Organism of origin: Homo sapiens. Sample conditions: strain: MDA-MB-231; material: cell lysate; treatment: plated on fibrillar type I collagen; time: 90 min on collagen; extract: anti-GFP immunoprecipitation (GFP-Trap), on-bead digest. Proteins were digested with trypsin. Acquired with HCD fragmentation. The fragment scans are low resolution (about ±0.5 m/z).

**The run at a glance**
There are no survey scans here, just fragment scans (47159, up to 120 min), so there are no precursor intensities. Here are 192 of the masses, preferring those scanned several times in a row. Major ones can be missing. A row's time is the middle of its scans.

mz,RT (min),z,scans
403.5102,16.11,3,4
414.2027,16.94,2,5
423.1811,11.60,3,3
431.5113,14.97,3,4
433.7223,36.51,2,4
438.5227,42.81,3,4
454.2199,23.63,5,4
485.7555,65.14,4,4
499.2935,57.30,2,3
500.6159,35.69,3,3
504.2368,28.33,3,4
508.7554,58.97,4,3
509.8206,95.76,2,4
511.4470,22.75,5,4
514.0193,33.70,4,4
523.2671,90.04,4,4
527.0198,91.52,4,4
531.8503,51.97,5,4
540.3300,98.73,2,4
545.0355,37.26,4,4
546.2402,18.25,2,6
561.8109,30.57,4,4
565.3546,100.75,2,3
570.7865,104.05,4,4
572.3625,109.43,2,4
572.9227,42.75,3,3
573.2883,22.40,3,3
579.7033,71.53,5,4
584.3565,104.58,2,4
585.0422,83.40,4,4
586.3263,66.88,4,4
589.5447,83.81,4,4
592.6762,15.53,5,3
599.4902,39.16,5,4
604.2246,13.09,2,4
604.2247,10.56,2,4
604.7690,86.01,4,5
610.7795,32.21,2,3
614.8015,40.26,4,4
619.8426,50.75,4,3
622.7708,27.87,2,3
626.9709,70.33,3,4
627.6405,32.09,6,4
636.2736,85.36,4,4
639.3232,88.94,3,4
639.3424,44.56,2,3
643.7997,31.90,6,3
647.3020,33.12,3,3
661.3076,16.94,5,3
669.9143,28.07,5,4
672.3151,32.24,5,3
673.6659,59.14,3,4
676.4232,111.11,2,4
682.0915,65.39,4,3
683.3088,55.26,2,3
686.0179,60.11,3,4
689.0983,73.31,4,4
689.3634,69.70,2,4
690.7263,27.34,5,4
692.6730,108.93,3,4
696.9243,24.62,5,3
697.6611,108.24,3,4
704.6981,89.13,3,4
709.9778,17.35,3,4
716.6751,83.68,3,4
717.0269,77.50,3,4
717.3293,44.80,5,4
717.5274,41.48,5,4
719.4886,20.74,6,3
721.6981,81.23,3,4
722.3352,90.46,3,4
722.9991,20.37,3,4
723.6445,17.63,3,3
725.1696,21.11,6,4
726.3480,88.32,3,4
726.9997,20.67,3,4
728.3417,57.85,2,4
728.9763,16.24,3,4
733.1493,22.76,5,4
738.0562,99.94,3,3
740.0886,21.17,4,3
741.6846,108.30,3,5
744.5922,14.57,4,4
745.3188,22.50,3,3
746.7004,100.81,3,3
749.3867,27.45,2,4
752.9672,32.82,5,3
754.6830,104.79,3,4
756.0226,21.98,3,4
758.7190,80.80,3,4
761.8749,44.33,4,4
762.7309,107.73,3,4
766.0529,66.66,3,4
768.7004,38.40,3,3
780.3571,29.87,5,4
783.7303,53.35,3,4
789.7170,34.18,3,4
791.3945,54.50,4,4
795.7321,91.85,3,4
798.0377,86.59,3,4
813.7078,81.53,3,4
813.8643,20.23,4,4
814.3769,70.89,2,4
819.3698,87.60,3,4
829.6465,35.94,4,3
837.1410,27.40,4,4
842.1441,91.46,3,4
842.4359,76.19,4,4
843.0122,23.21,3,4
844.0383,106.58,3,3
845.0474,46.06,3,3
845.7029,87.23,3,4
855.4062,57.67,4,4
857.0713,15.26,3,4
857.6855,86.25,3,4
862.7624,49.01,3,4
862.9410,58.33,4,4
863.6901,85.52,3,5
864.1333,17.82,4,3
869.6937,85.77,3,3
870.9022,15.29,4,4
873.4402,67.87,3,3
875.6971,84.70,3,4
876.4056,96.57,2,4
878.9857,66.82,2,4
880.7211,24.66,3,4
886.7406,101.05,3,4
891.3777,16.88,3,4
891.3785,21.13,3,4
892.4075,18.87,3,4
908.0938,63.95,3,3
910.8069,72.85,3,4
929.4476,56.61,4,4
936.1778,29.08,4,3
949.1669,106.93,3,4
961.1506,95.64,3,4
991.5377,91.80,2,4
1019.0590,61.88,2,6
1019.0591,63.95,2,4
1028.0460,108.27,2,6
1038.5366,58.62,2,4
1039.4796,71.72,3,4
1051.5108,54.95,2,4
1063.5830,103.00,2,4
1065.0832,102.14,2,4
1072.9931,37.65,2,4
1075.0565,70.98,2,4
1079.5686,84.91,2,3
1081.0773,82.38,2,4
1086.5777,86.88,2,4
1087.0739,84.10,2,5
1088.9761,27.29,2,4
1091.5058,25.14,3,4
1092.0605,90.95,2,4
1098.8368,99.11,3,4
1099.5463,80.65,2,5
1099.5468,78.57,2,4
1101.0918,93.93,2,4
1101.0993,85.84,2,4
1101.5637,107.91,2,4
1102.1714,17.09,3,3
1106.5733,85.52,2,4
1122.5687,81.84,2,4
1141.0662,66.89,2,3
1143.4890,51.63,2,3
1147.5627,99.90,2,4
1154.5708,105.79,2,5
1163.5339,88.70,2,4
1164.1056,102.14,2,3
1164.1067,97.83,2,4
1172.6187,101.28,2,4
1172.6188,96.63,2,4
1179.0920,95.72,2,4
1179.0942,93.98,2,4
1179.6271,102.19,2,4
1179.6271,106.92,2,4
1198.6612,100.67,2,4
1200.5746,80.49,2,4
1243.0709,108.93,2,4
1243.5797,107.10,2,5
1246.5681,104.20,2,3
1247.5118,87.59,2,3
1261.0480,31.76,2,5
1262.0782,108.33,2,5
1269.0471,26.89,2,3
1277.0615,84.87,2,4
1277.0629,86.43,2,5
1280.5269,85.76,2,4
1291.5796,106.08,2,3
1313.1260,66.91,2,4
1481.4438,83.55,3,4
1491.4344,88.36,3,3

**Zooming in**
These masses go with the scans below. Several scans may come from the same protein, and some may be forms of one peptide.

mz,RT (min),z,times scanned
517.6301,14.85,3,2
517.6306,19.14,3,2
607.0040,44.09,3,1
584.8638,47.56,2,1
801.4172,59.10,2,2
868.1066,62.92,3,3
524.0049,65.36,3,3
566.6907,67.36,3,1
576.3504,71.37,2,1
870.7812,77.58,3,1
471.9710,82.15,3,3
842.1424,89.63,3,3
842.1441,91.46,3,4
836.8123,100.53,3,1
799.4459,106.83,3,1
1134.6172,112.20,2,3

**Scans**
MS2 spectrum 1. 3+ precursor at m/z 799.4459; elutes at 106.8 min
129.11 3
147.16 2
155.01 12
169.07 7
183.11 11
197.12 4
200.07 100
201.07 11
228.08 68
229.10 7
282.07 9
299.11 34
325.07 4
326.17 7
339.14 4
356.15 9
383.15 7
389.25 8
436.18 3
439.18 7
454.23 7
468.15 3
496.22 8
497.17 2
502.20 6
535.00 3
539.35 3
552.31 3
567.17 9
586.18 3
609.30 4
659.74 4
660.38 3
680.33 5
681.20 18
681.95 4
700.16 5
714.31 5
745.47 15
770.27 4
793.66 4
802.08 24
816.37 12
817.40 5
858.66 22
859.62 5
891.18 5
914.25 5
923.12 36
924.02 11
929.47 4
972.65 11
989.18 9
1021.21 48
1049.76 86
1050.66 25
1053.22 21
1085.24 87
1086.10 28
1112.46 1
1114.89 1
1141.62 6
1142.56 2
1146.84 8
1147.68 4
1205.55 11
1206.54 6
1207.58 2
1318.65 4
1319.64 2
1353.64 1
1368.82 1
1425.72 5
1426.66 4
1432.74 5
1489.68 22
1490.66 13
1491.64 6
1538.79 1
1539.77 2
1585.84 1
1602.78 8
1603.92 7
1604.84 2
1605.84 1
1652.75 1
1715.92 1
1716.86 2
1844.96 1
Best candidate: NLAGPVEIIGNIM[Oxidation]EISNLLNKK
Confidence: 99%
Protein: SH3 and PX domain-containing protein 2A (SH3PXD2A, Q5TCZ1)
Fragment ions: a_2 200.07, b_2 228.08, b_3-NH3 282.07, b_3 299.11, b_4-NH3 339.14, b_4 356.15, y_3 389.25, b_5-NH3 436.18, y_4 502.20, b_6 552.31, y_11²⁺ 659.74, b_7 or y_18³⁺ 681.20, y_13²⁺ 745.47, y_14²⁺ 802.08, y_7 816.37, y_7 isotope 817.40, y_15²⁺ 858.66, y_16²⁺ 923.12, y_8 929.47, y_17²⁺ 972.65, y_18²⁺ 1021.21, y_19²⁺ 1049.76, y_20²⁺ 1085.24, y_21²⁺ 1141.62, y_10 1205.55, y_10 isotope 1206.54, y_11 1318.65, y_11 isotope 1319.64, y_12 1432.74, y_13 1489.68, y_13 isotope 1490.66, y_14 1602.78, y_14 isotope 1603.92, y_15 1715.92, y_16 1844.96

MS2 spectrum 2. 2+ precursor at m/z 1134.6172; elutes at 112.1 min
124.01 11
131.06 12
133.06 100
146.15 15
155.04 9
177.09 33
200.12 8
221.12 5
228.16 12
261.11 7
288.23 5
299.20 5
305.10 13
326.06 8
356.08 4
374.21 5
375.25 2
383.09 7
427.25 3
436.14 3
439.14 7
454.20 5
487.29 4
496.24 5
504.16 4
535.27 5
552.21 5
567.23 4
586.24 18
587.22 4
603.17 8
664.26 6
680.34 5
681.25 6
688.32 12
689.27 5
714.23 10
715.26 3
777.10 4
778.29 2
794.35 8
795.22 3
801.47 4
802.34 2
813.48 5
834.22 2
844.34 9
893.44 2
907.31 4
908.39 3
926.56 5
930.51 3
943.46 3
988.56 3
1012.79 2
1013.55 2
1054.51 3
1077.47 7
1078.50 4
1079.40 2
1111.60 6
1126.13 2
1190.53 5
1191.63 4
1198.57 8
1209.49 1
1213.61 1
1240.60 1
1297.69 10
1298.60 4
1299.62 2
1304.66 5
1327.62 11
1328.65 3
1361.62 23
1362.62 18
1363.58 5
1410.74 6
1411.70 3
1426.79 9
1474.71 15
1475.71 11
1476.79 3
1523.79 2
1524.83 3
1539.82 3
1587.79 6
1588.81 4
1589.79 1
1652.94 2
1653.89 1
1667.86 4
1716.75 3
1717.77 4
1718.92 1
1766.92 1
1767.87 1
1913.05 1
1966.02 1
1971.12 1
Relative to scan 1, this peptide measures about 128.10 Da lighter. The peaks in common include scan 1's b_2, b_3, b_4 and b_6. Shifted by that mass: scan 1's y_3 to 261.11 (y_2 here), y_4 to 374.21 (y_3 here), y_7 to 688.32 (y_6 here), y_8 to 801.47 (y_7 here), y_10 to 1077.47 (y_9 here).
Best candidate: NLAGPVEIIGNIM[Oxidation]EISNLLNK
Confidence: 99%
Protein: SH3 and PX domain-containing protein 2A (SH3PXD2A, Q5TCZ1)
Fragment ions: a_2 200.12, b_2 228.16, y_2 261.11, b_3 299.20, b_4 356.08, y_3 374.21, b_5-NH3 436.14, y_4 487.29, b_6-NH3 535.27, b_6 552.21, b_7-NH3 664.26, b_7 681.25, y_6 688.32, y_6 isotope 689.27, b_8 794.35, b_8 isotope 795.22, y_7 801.47, y_7 isotope 802.34, b_9 907.31, y_8 930.51, y_9 1077.47, b_11 1078.50, b_11 isotope 1079.40, y_10 1190.53, b_12 1191.63, y_11 1304.66, y_12 1361.62, y_12 isotope 1362.62, y_13 1474.71, y_13 isotope 1475.71, y_14 1587.79, y_14 isotope 1588.81, b_16 1667.86, y_15 1716.75

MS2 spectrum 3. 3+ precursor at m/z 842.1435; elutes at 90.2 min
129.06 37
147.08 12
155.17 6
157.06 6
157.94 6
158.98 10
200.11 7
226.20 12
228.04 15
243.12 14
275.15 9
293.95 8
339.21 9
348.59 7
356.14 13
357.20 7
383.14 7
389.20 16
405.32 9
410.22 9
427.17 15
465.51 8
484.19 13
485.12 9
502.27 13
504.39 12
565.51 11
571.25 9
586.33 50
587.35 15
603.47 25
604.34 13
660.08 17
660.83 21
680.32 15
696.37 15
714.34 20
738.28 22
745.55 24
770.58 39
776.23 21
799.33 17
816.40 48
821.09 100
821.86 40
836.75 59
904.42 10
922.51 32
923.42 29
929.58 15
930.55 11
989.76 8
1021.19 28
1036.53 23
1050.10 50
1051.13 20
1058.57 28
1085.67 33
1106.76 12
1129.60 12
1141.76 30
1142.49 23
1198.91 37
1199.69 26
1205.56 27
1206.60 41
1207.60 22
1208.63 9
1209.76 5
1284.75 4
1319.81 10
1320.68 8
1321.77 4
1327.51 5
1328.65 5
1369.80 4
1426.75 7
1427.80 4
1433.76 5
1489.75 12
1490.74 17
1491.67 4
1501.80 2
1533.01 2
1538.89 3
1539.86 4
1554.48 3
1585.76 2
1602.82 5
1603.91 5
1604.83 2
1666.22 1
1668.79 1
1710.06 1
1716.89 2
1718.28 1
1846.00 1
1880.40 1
Against scan 1, this peptide measures about 128.09 Da heavier. Shared peaks include that scan's y_7, y_8, y_10, y_13, y_13²⁺, y_14, y_18²⁺ and y_21²⁺. Moved by the same mass: scan 1's b_2 to 356.14 (b_3 here), b_3 to 427.17 (b_4 here), b_4 to 484.19 (b_5 here), b_6 to 680.32 (b_7 here).
Best candidate: KNLAGPVEIIGNIM[Oxidation]EISNLLNKK
Confidence: 99%
Protein: SH3 and PX domain-containing protein 2A (SH3PXD2A, Q5TCZ1)
Fragment ions: y_1-H2O 129.06, y_1 147.08, b_2 243.12, y_2 275.15, b_3-NH3 339.21, b_3 356.14, y_3 389.20, b_8²⁺ 405.32, b_4-NH3 410.22, b_4 427.17, y_8²⁺ 465.51, b_5 484.19, y_4 502.27, y_10²⁺ 603.47, b_13²⁺ 660.83, b_7 680.32, y_13²⁺ 745.55, y_7-NH3 or y_22³⁺ 799.33, y_7 816.40, b_9-H2O 904.42, b_9 922.51, y_8 929.58, y_8 isotope 930.55, y_18²⁺ 1021.19, y_9 1058.57, y_21²⁺ 1141.76, y_22²⁺ 1198.91, y_10 1205.56, b_12 1206.60, b_12 isotope 1207.60, b_13 1319.81, b_13 isotope 1320.68, y_13 1489.75, y_14 1602.82, y_14 isotope 1603.91

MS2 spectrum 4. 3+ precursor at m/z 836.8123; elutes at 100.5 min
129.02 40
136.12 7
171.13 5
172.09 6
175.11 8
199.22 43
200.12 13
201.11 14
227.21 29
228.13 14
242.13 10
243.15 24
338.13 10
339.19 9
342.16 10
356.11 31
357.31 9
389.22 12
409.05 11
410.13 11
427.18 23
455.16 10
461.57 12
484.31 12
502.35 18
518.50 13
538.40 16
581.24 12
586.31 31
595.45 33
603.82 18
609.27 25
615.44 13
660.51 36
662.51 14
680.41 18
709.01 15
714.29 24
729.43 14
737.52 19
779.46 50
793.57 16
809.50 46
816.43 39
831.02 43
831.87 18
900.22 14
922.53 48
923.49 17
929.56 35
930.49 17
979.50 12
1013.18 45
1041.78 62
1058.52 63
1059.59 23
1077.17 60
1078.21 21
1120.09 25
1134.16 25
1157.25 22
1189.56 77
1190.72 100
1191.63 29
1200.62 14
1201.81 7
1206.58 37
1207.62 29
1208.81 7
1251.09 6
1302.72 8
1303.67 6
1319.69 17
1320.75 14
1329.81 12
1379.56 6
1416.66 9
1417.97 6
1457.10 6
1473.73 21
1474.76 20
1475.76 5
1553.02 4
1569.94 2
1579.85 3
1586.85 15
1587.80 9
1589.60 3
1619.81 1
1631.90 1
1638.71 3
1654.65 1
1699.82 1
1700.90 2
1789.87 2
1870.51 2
Relative to scan 3, this peptide measures about 15.99 Da lighter. Recurring here: scan 3's b_12, b_13, b_13²⁺, y_3, y_4, y_7, y_8 and y_9. Moved by the same mass, divided by the ion's charge: scan 3's y_10 to 1189.56, y_13 to 1473.73, y_13²⁺ to 737.52, y_14 to 1586.85, y_18²⁺ to 1013.18.
Best candidate: KNLAGPVEIIGNIMEISNLLNKK
Confidence: 99%
Protein: SH3 and PX domain-containing protein 2A (SH3PXD2A, Q5TCZ1)
Fragment ions: y_1-H2O 129.02, b_2 243.15, b_3-H2O 338.13, b_3 356.11, b_3 isotope 357.31, y_3 389.22, b_4-NH3 410.13, b_4 427.18, b_5 or y_4-H2O 484.31, y_4 502.35, b_10²⁺ 518.50, b_6 581.24, y_10²⁺ or b_12-NH3²⁺ 595.45, b_12²⁺ 603.82, y_5 615.44, b_13²⁺ 660.51, b_7 680.41, y_12²⁺ 709.01, y_6 729.43, y_13²⁺ 737.52, b_8 809.50, y_7 816.43, parent-H2O³⁺ 831.02, b_9 922.53, b_9 isotope 923.49, y_8 929.56, y_8 isotope 930.49, y_18²⁺ 1013.18, y_19²⁺ 1041.78, y_9 1058.52, y_9 isotope 1059.59, y_20²⁺ 1077.17, y_10 1189.56, y_22²⁺ 1190.72, b_12 1206.58, b_12 isotope 1207.62, y_11 1302.72, y_11 isotope 1303.67, b_13 1319.69, b_13 isotope 1320.75, y_12 1416.66, y_13 1473.73, y_13 isotope 1474.76, y_14-NH3 1569.94, b_15 1579.85, y_14 1586.85, y_14 isotope 1587.80, y_15 1699.82

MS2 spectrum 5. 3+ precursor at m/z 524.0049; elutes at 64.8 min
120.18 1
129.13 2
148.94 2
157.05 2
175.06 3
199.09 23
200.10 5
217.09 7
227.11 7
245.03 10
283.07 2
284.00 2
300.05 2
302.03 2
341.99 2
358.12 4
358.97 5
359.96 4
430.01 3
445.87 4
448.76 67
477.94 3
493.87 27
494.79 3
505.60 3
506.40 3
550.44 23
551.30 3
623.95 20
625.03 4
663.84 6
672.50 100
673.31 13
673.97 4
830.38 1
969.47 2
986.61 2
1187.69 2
Best candidate: IIPFLPGKILFRR
Confidence: 99%
Protein: SH3 and PX domain-containing protein 2A (SH3PXD2A, Q5TCZ1) (or a close relative)
Fragment ions: imm F 120.18, y_1-H2O 157.05, y_1 175.06, a_2 199.09, b_2 227.11, y_11³⁺ 448.76, y_8²⁺ 493.87, y_9²⁺ 550.44, y_10²⁺ 623.95, y_11²⁺ 672.50, y_8-NH3 969.47, y_8 986.61

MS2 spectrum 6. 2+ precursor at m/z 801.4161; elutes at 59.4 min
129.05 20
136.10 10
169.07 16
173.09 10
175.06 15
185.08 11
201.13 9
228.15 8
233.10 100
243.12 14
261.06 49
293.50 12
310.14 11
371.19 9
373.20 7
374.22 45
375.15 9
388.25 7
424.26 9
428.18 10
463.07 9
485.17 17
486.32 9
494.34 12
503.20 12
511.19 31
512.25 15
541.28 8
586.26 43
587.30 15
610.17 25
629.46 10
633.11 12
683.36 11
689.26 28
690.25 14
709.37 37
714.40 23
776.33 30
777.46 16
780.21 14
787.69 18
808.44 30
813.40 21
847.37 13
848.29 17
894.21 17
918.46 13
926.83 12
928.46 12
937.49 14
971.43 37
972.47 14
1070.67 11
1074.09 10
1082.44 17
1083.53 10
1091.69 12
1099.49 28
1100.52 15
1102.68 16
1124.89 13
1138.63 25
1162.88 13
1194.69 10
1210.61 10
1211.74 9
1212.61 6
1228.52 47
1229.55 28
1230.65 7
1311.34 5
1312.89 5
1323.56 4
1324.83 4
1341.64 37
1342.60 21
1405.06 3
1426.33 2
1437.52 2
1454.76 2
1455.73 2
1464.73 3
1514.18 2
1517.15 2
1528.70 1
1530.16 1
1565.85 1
Best candidate: M[Oxidation]ILEQYVVVSNYK
Confidence: 99%
Protein: SH3 and PX domain-containing protein 2A (SH3PXD2A, Q5TCZ1)
Fragment ions: y_1-H2O 129.05, imm Y 136.10, a_2 233.10, b_2-H2O 243.12, b_2 261.06, y_2 310.14, b_3 374.22, b_3 isotope 375.15, y_3 424.26, b_4-H2O 485.17, b_4 503.20, y_4 511.19, y_9-H2O²⁺ 541.28, y_5 610.17, y_6 709.37, b_6-H2O 776.33, b_6-H2O isotope 777.46, y_7 808.44, y_8 971.43, y_8 isotope 972.47, y_9 1099.49, y_9 isotope 1100.52, y_10 1228.52, y_10 isotope 1229.55, y_11-H2O 1323.56, y_11 1341.64, y_11 isotope 1342.60, b_12-H2O 1437.52, y_12 1454.76, b_12 1455.73

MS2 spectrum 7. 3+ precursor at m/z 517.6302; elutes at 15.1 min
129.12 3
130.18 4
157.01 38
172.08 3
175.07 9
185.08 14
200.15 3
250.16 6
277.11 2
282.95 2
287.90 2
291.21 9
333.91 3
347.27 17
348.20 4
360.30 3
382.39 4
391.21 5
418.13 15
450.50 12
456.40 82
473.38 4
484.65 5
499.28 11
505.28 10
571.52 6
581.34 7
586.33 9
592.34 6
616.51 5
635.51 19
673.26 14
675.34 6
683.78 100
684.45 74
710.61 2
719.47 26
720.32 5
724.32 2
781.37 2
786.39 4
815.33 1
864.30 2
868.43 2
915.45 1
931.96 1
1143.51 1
Best candidate: IAPQRAQISSPNLR
Confidence: 99%
Protein: SH3 and PX domain-containing protein 2A (SH3PXD2A, Q5TCZ1)
Fragment ions: a_2 or y_1-H2O 157.01, y_1 175.07, b_2 185.08, y_4²⁺ 250.16, y_12-H2O³⁺ or y_12-NH3³⁺ 450.50, y_12³⁺ 456.40, y_4 499.28, y_10²⁺ 571.52, y_5 586.33, y_11²⁺ 635.51, y_6 673.26, y_12²⁺ 683.78, y_13²⁺ 719.47, y_7 786.39

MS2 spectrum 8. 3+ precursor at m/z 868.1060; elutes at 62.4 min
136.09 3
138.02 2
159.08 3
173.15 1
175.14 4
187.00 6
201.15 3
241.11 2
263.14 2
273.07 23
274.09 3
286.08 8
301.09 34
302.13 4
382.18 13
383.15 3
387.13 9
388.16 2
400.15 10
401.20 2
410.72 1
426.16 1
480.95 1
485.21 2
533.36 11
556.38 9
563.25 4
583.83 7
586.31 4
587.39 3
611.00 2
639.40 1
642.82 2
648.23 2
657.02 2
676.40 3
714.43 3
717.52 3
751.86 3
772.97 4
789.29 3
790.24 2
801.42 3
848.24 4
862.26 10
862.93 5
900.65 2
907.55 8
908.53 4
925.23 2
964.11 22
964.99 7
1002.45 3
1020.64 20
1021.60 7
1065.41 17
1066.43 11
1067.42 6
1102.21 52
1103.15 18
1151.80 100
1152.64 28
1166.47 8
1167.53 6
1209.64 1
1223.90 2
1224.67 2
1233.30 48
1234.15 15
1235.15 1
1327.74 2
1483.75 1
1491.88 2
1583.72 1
Best candidate: HYVYIINVTWSDSTSQTIYRR
Confidence: 99%
Protein: SH3 and PX domain-containing protein 2A (SH3PXD2A, Q5TCZ1)
Fragment ions: imm Y 136.09, imm W 159.08, y_1 175.14, a_2 273.07, b_2 301.09, b_3-H2O 382.18, b_3-H2O isotope 383.15, b_3 400.15, b_3 isotope 401.20, y_9²⁺ 556.38, b_4 563.25, b_5 676.40, b_6 789.29, parent-H2O³⁺ 862.26, y_15²⁺ 907.55, y_16²⁺ 964.11, b_8 1002.45, y_17²⁺ 1020.64, y_18²⁺ 1102.21, y_19²⁺ 1151.80, y_20²⁺ 1233.30

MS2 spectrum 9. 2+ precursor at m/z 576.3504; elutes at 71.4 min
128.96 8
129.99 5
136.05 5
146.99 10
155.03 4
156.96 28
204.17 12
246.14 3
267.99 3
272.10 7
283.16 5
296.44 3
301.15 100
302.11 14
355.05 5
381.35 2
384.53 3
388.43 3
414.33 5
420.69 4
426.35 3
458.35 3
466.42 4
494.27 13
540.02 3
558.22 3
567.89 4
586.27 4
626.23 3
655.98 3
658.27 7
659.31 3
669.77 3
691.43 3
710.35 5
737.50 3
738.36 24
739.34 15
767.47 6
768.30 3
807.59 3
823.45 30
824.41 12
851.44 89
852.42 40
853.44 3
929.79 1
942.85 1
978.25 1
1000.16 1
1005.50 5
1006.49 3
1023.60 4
Best candidate: [Gln->pyro-Glu]-QRIIPFLPGK
Confidence: 99%
Protein: SH3 and PX domain-containing protein 2A (SH3PXD2A, Q5TCZ1) (or a close relative)
Fragment ions: y_1-H2O 128.96, y_1 146.99, y_2 204.17, b_2 267.99, y_3-H2O 283.16, y_3 301.15, y_4 414.33, b_4 494.27, y_6 658.27, y_6 isotope 659.31, a_6 710.35, b_6 738.36, b_6 isotope 739.34, a_7 823.45, b_7 851.44, b_7 isotope 852.42, b_9 1005.50, b_9 isotope 1006.49, y_9-NH3 1023.60

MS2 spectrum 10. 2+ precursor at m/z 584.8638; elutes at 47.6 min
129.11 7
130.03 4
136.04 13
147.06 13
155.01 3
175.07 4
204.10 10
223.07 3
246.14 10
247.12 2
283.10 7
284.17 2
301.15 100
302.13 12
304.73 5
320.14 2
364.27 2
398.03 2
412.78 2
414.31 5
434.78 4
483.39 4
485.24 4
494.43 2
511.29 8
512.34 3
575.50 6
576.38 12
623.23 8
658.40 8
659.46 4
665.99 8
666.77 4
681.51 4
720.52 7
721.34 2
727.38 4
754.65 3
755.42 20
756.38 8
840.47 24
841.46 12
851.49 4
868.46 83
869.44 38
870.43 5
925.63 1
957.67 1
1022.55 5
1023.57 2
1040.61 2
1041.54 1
Against scan 9, this peptide measures about 17.03 Da heavier. The peaks in common include that scan's y_1, y_2, y_3, y_4 and y_6. Moved by the same mass: scan 9's b_4 to 511.29, b_6 to 755.42, b_7 to 868.46, b_9 to 1022.55.
Best candidate: QRIIPFLPGK
Confidence: 98%
Protein: SH3 and PX domain-containing protein 2A (SH3PXD2A, Q5TCZ1) (or a close relative)
Fragment ions: y_1-H2O 129.11, y_1 147.06, y_2 204.10, y_3-H2O 283.10, y_3 301.15, y_4 414.31, b_4 511.29, b_4 isotope 512.34, y_6 658.40, y_6 isotope 659.46, a_6 727.38, b_6 755.42, b_6 isotope 756.38, a_7 840.47, b_7-NH3 851.49, b_7 868.46, b_7 isotope 869.44, b_9 1022.55

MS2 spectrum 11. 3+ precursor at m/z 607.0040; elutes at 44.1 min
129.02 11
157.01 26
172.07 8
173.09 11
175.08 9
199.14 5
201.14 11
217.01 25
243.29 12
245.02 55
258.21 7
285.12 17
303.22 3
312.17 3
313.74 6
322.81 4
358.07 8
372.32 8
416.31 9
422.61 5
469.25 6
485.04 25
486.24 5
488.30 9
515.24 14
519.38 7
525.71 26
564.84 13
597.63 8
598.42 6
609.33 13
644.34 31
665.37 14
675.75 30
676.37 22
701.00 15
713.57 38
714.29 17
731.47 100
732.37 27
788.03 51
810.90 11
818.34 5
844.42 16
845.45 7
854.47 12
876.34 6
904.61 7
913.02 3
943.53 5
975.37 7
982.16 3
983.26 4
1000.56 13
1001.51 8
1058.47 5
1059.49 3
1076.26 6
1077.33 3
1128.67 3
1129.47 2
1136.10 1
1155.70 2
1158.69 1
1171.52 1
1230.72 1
Best candidate: DEIGFEKGVTVEVIRK
Confidence: 99%
Protein: SH3 and PX domain-containing protein 2A (SH3PXD2A, Q5TCZ1)
Fragment ions: y_1-H2O 129.02, a_2 217.01, b_2 245.02, y_4²⁺ 258.21, y_2-H2O 285.12, y_2 303.22, y_5²⁺ 322.81, b_3 358.07, y_6²⁺ 372.32, y_3 416.31, b_9²⁺ 488.30, y_4 515.24, y_14³⁺ 525.71, y_10²⁺ 564.84, y_5 644.34, y_13²⁺ 731.47, y_14²⁺ 788.03, y_7 844.42, y_7 isotope 845.45, b_8 876.34, y_8 943.53, b_9 975.37, y_9 1000.56, y_9 isotope 1001.51, b_10-H2O 1058.47, b_10-H2O isotope 1059.49, y_10 1128.67

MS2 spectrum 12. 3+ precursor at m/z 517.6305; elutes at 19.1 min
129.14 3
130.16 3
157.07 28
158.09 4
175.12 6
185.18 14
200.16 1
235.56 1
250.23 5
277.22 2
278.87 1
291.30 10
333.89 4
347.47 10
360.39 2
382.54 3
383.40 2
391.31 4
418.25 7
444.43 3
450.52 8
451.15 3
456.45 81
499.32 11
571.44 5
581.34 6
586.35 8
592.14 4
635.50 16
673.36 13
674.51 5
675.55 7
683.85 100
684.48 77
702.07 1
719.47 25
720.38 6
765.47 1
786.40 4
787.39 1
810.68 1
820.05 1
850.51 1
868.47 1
Same precursor as scan 7, but 4 min later. The peaks in common include that scan's y_5, y_6, y_7, y_10²⁺, y_11²⁺, y_12²⁺, y_12³⁺ and y_13²⁺.
Best candidate: IAPQRAQISSPNLR
Confidence: 99%
Protein: SH3 and PX domain-containing protein 2A (SH3PXD2A, Q5TCZ1)
Fragment ions: y_1-H2O or a_2 157.07, y_1 175.12, b_2 185.18, y_4²⁺ 250.23, y_12³⁺ 456.45, y_4 499.32, y_10²⁺ 571.44, y_5 586.35, y_11²⁺ 635.50, y_6 673.36, y_6 isotope 674.51, y_12²⁺ 683.85, y_13²⁺ 719.47, b_7 765.47, y_7 786.40, y_7 isotope 787.39

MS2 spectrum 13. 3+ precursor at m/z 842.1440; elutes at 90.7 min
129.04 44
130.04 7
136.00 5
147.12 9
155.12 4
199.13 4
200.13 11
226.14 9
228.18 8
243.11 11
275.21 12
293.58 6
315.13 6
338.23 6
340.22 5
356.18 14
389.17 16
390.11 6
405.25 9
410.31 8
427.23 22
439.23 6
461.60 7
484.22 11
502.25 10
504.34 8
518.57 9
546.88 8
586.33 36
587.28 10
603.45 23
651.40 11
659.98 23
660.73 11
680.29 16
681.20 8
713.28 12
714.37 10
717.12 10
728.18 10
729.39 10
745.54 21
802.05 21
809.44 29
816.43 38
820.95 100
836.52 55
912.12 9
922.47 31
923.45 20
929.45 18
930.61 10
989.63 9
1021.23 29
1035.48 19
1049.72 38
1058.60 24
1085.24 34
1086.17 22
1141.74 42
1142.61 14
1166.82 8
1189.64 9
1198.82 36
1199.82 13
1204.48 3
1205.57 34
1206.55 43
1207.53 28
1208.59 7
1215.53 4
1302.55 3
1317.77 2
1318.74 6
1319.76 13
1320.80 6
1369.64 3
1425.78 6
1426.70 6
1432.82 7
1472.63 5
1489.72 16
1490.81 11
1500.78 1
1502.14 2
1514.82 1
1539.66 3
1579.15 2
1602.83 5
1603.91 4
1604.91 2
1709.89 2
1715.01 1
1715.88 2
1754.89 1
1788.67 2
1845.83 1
Same precursor as scan 3. The peaks in common include scan 3's y_10, y_10²⁺, y_13, y_13²⁺, y_14, y_18²⁺, y_21²⁺ and y_22²⁺.
Best candidate: KNLAGPVEIIGNIM[Oxidation]EISNLLNKK
Confidence: 99%
Protein: SH3 and PX domain-containing protein 2A (SH3PXD2A, Q5TCZ1)
Fragment ions: y_1-H2O 129.04, y_1 147.12, b_2-NH3 226.14, b_2 243.11, y_2 275.21, b_3-H2O 338.23, b_3 356.18, y_3 389.17, y_3 isotope 390.11, b_8²⁺ 405.25, b_4-NH3 410.31, b_4 427.23, b_5 484.22, y_4 502.25, b_10²⁺ 518.57, b_11²⁺ 546.88, y_10²⁺ 603.45, y_11²⁺ 659.98, b_7 680.29, b_7 isotope 681.20, y_12²⁺ 717.12, y_6 729.39, y_13²⁺ 745.54, y_14²⁺ 802.05, b_8 809.44, y_7 816.43, b_9 922.47, b_9 isotope 923.45, y_8 929.45, y_8 isotope 930.61, y_18²⁺ 1021.23, b_10 1035.48, y_19²⁺ 1049.72, y_9 1058.60, y_20²⁺ 1085.24, y_21²⁺ 1141.74, y_22²⁺ 1198.82, y_10 1205.57, b_12 1206.55, b_12 isotope 1207.53, y_11 1318.74, b_13 1319.76, b_13 isotope 1320.80, y_12 1432.82, y_13-NH3 1472.63, y_13 1489.72, y_13 isotope 1490.81, y_14 1602.83, y_14 isotope 1603.91, y_15 1715.88

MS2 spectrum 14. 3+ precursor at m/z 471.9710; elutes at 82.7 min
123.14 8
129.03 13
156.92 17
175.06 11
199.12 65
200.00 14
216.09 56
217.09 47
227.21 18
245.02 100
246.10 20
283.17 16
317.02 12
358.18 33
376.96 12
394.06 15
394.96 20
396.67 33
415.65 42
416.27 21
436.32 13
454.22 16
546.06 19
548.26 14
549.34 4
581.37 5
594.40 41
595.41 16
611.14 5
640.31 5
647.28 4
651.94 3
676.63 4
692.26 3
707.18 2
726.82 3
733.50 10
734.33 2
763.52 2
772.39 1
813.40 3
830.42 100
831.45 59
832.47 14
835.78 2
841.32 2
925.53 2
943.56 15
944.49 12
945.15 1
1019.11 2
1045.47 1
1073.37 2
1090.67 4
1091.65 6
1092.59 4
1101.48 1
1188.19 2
Relative to scan 5, the neutral mass is about 156.10 Da lighter. Recurring here: scan 5's b_2 and y_1. Shifted by that mass, divided by the ion's charge: scan 5's y_8 to 830.42 (y_7 here), y_8²⁺ to 415.65 (y_7²⁺ here), y_10²⁺ to 546.06 (y_9²⁺ here), y_11²⁺ to 594.40 (y_10²⁺ here), y_11³⁺ to 396.67 (y_10³⁺ here).
Best candidate: IIPFLPGKILFR
Confidence: 99%
Protein: SH3 and PX domain-containing protein 2A (SH3PXD2A, Q5TCZ1) (or a close relative)
Fragment ions: y_1-H2O 156.92, y_1 175.06, a_2 199.12, b_2 227.21, y_6³⁺ 245.02, y_10³⁺ 396.67, y_7²⁺ 415.65, y_9²⁺ 546.06, y_4 548.26, y_4 isotope 549.34, y_10²⁺ 594.40, y_5 676.63, y_6 733.50, y_6 isotope 734.33, y_7-NH3 813.40, y_7 830.42, y_7 isotope 831.45, y_8 943.56, y_9 1090.67

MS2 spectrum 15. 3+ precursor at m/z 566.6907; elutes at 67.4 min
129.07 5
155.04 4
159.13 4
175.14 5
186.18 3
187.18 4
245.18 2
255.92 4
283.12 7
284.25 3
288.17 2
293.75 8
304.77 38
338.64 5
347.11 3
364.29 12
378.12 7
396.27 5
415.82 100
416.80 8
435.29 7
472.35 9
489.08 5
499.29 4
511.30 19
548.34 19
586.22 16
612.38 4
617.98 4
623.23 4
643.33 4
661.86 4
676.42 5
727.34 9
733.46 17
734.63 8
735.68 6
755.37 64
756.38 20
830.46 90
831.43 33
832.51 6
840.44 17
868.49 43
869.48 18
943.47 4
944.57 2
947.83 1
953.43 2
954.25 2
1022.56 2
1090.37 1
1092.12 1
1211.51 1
Against scan 14, this peptide measures about 284.16 Da heavier. Shared peaks include that scan's y_1, y_4, y_5, y_6, y_7, y_7²⁺ and y_8. Moved by the same mass: scan 14's b_2 to 511.30 (b_4 here).
Best candidate: QRIIPFLPGKILFR
Confidence: 99%
Protein: SH3 and PX domain-containing protein 2A (SH3PXD2A, Q5TCZ1) (or a close relative)
Fragment ions: y_1 175.14, b_5²⁺ 304.77, y_5²⁺ 338.64, y_9³⁺ 364.29, y_7²⁺ 415.82, y_3 435.29, y_8²⁺ 472.35, b_4 511.30, y_4 548.34, y_5 676.42, a_6 727.34, y_6 733.46, y_6 isotope 734.63, b_6 755.37, b_6 isotope 756.38, y_7 830.46, y_7 isotope 831.43, b_7 868.49, b_7 isotope 869.48, y_8 943.47, y_8 isotope 944.57, b_9 1022.56

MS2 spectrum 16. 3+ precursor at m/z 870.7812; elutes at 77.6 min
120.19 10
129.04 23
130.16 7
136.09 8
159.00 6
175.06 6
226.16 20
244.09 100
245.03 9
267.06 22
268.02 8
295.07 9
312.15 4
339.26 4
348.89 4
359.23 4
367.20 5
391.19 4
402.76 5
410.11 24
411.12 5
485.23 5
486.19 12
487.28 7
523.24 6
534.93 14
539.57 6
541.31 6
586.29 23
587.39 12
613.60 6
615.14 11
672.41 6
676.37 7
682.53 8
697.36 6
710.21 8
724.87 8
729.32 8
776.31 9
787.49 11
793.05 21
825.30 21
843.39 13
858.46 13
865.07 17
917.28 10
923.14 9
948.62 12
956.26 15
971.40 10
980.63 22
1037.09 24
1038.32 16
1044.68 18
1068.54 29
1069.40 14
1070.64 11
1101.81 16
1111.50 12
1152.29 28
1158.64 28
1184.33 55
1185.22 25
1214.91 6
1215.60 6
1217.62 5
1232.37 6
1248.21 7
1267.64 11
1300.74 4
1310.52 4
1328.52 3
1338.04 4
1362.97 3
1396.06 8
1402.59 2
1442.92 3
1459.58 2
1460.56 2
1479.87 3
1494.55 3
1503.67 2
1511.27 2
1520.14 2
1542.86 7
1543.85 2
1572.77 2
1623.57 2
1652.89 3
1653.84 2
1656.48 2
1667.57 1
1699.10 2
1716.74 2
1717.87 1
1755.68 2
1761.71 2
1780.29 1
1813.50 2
Best candidate: FFDLQM[Oxidation]QLLDKFPIEGGQKDPK
Confidence: 99%
Protein: SH3 and PX domain-containing protein 2A (SH3PXD2A, Q5TCZ1)
Fragment ions: y_1-H2O 129.04, y_2-H2O 226.16, y_2 244.09, a_2 267.06, b_2 295.07, y_3 359.23, b_3 410.11, b_3 isotope 411.12, y_9²⁺ 486.19, b_4 523.24, y_10²⁺ 534.93, y_7 729.32, y_15²⁺ 843.39, y_8 858.46, parent-H2O³⁺ 865.07, y_9 971.40, y_17²⁺ 980.63, y_18²⁺ 1044.68, y_10 1068.54, y_10 isotope 1069.40, y_20²⁺ 1158.64, b_20²⁺ 1184.33, y_11 1215.60, b_10 1267.64, b_12 1542.86, b_12 isotope 1543.85

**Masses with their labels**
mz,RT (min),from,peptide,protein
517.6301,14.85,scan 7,IAPQRAQISSPNLR,SH3PXD2A
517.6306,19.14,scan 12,IAPQRAQISSPNLR,SH3PXD2A
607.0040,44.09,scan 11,DEIGFEKGVTVEVIRK,SH3PXD2A
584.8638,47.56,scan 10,QRIIPFLPGK,SH3PXD2A (or a close relative)
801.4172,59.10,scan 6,M[Oxidation]ILEQYVVVSNYK,SH3PXD2A
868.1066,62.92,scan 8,HYVYIINVTWSDSTSQTIYRR,SH3PXD2A
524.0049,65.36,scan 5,IIPFLPGKILFRR,SH3PXD2A (or a close relative)
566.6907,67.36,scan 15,QRIIPFLPGKILFR,SH3PXD2A (or a close relative)
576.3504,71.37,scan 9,[Gln->pyro-Glu]-QRIIPFLPGK,SH3PXD2A (or a close relative)
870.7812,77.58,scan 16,FFDLQM[Oxidation]QLLDKFPIEGGQKDPK,SH3PXD2A
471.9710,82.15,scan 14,IIPFLPGKILFR,SH3PXD2A (or a close relative)
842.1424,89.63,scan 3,KNLAGPVEIIGNIM[Oxidation]EISNLLNKK,SH3PXD2A
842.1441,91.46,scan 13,KNLAGPVEIIGNIM[Oxidation]EISNLLNKK,SH3PXD2A
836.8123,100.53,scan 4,KNLAGPVEIIGNIMEISNLLNKK,SH3PXD2A
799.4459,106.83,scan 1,NLAGPVEIIGNIM[Oxidation]EISNLLNKK,SH3PXD2A
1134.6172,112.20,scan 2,NLAGPVEIIGNIM[Oxidation]EISNLLNK,SH3PXD2A

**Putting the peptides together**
- Scans 1, 2, 3, 4, 5, 6, 7, 8, 9, 10, 11, 12, 13, 14, 15 and 16: 12 peptides of SH3 and PX domain-containing protein 2A (SH3PXD2A, Q5TCZ1). These scans cover residues 23-43, 47-83, 166-178, 283-298, 332-354 and 412-425 of its 1133 residues. 4 of the peptides could also come from a close relative.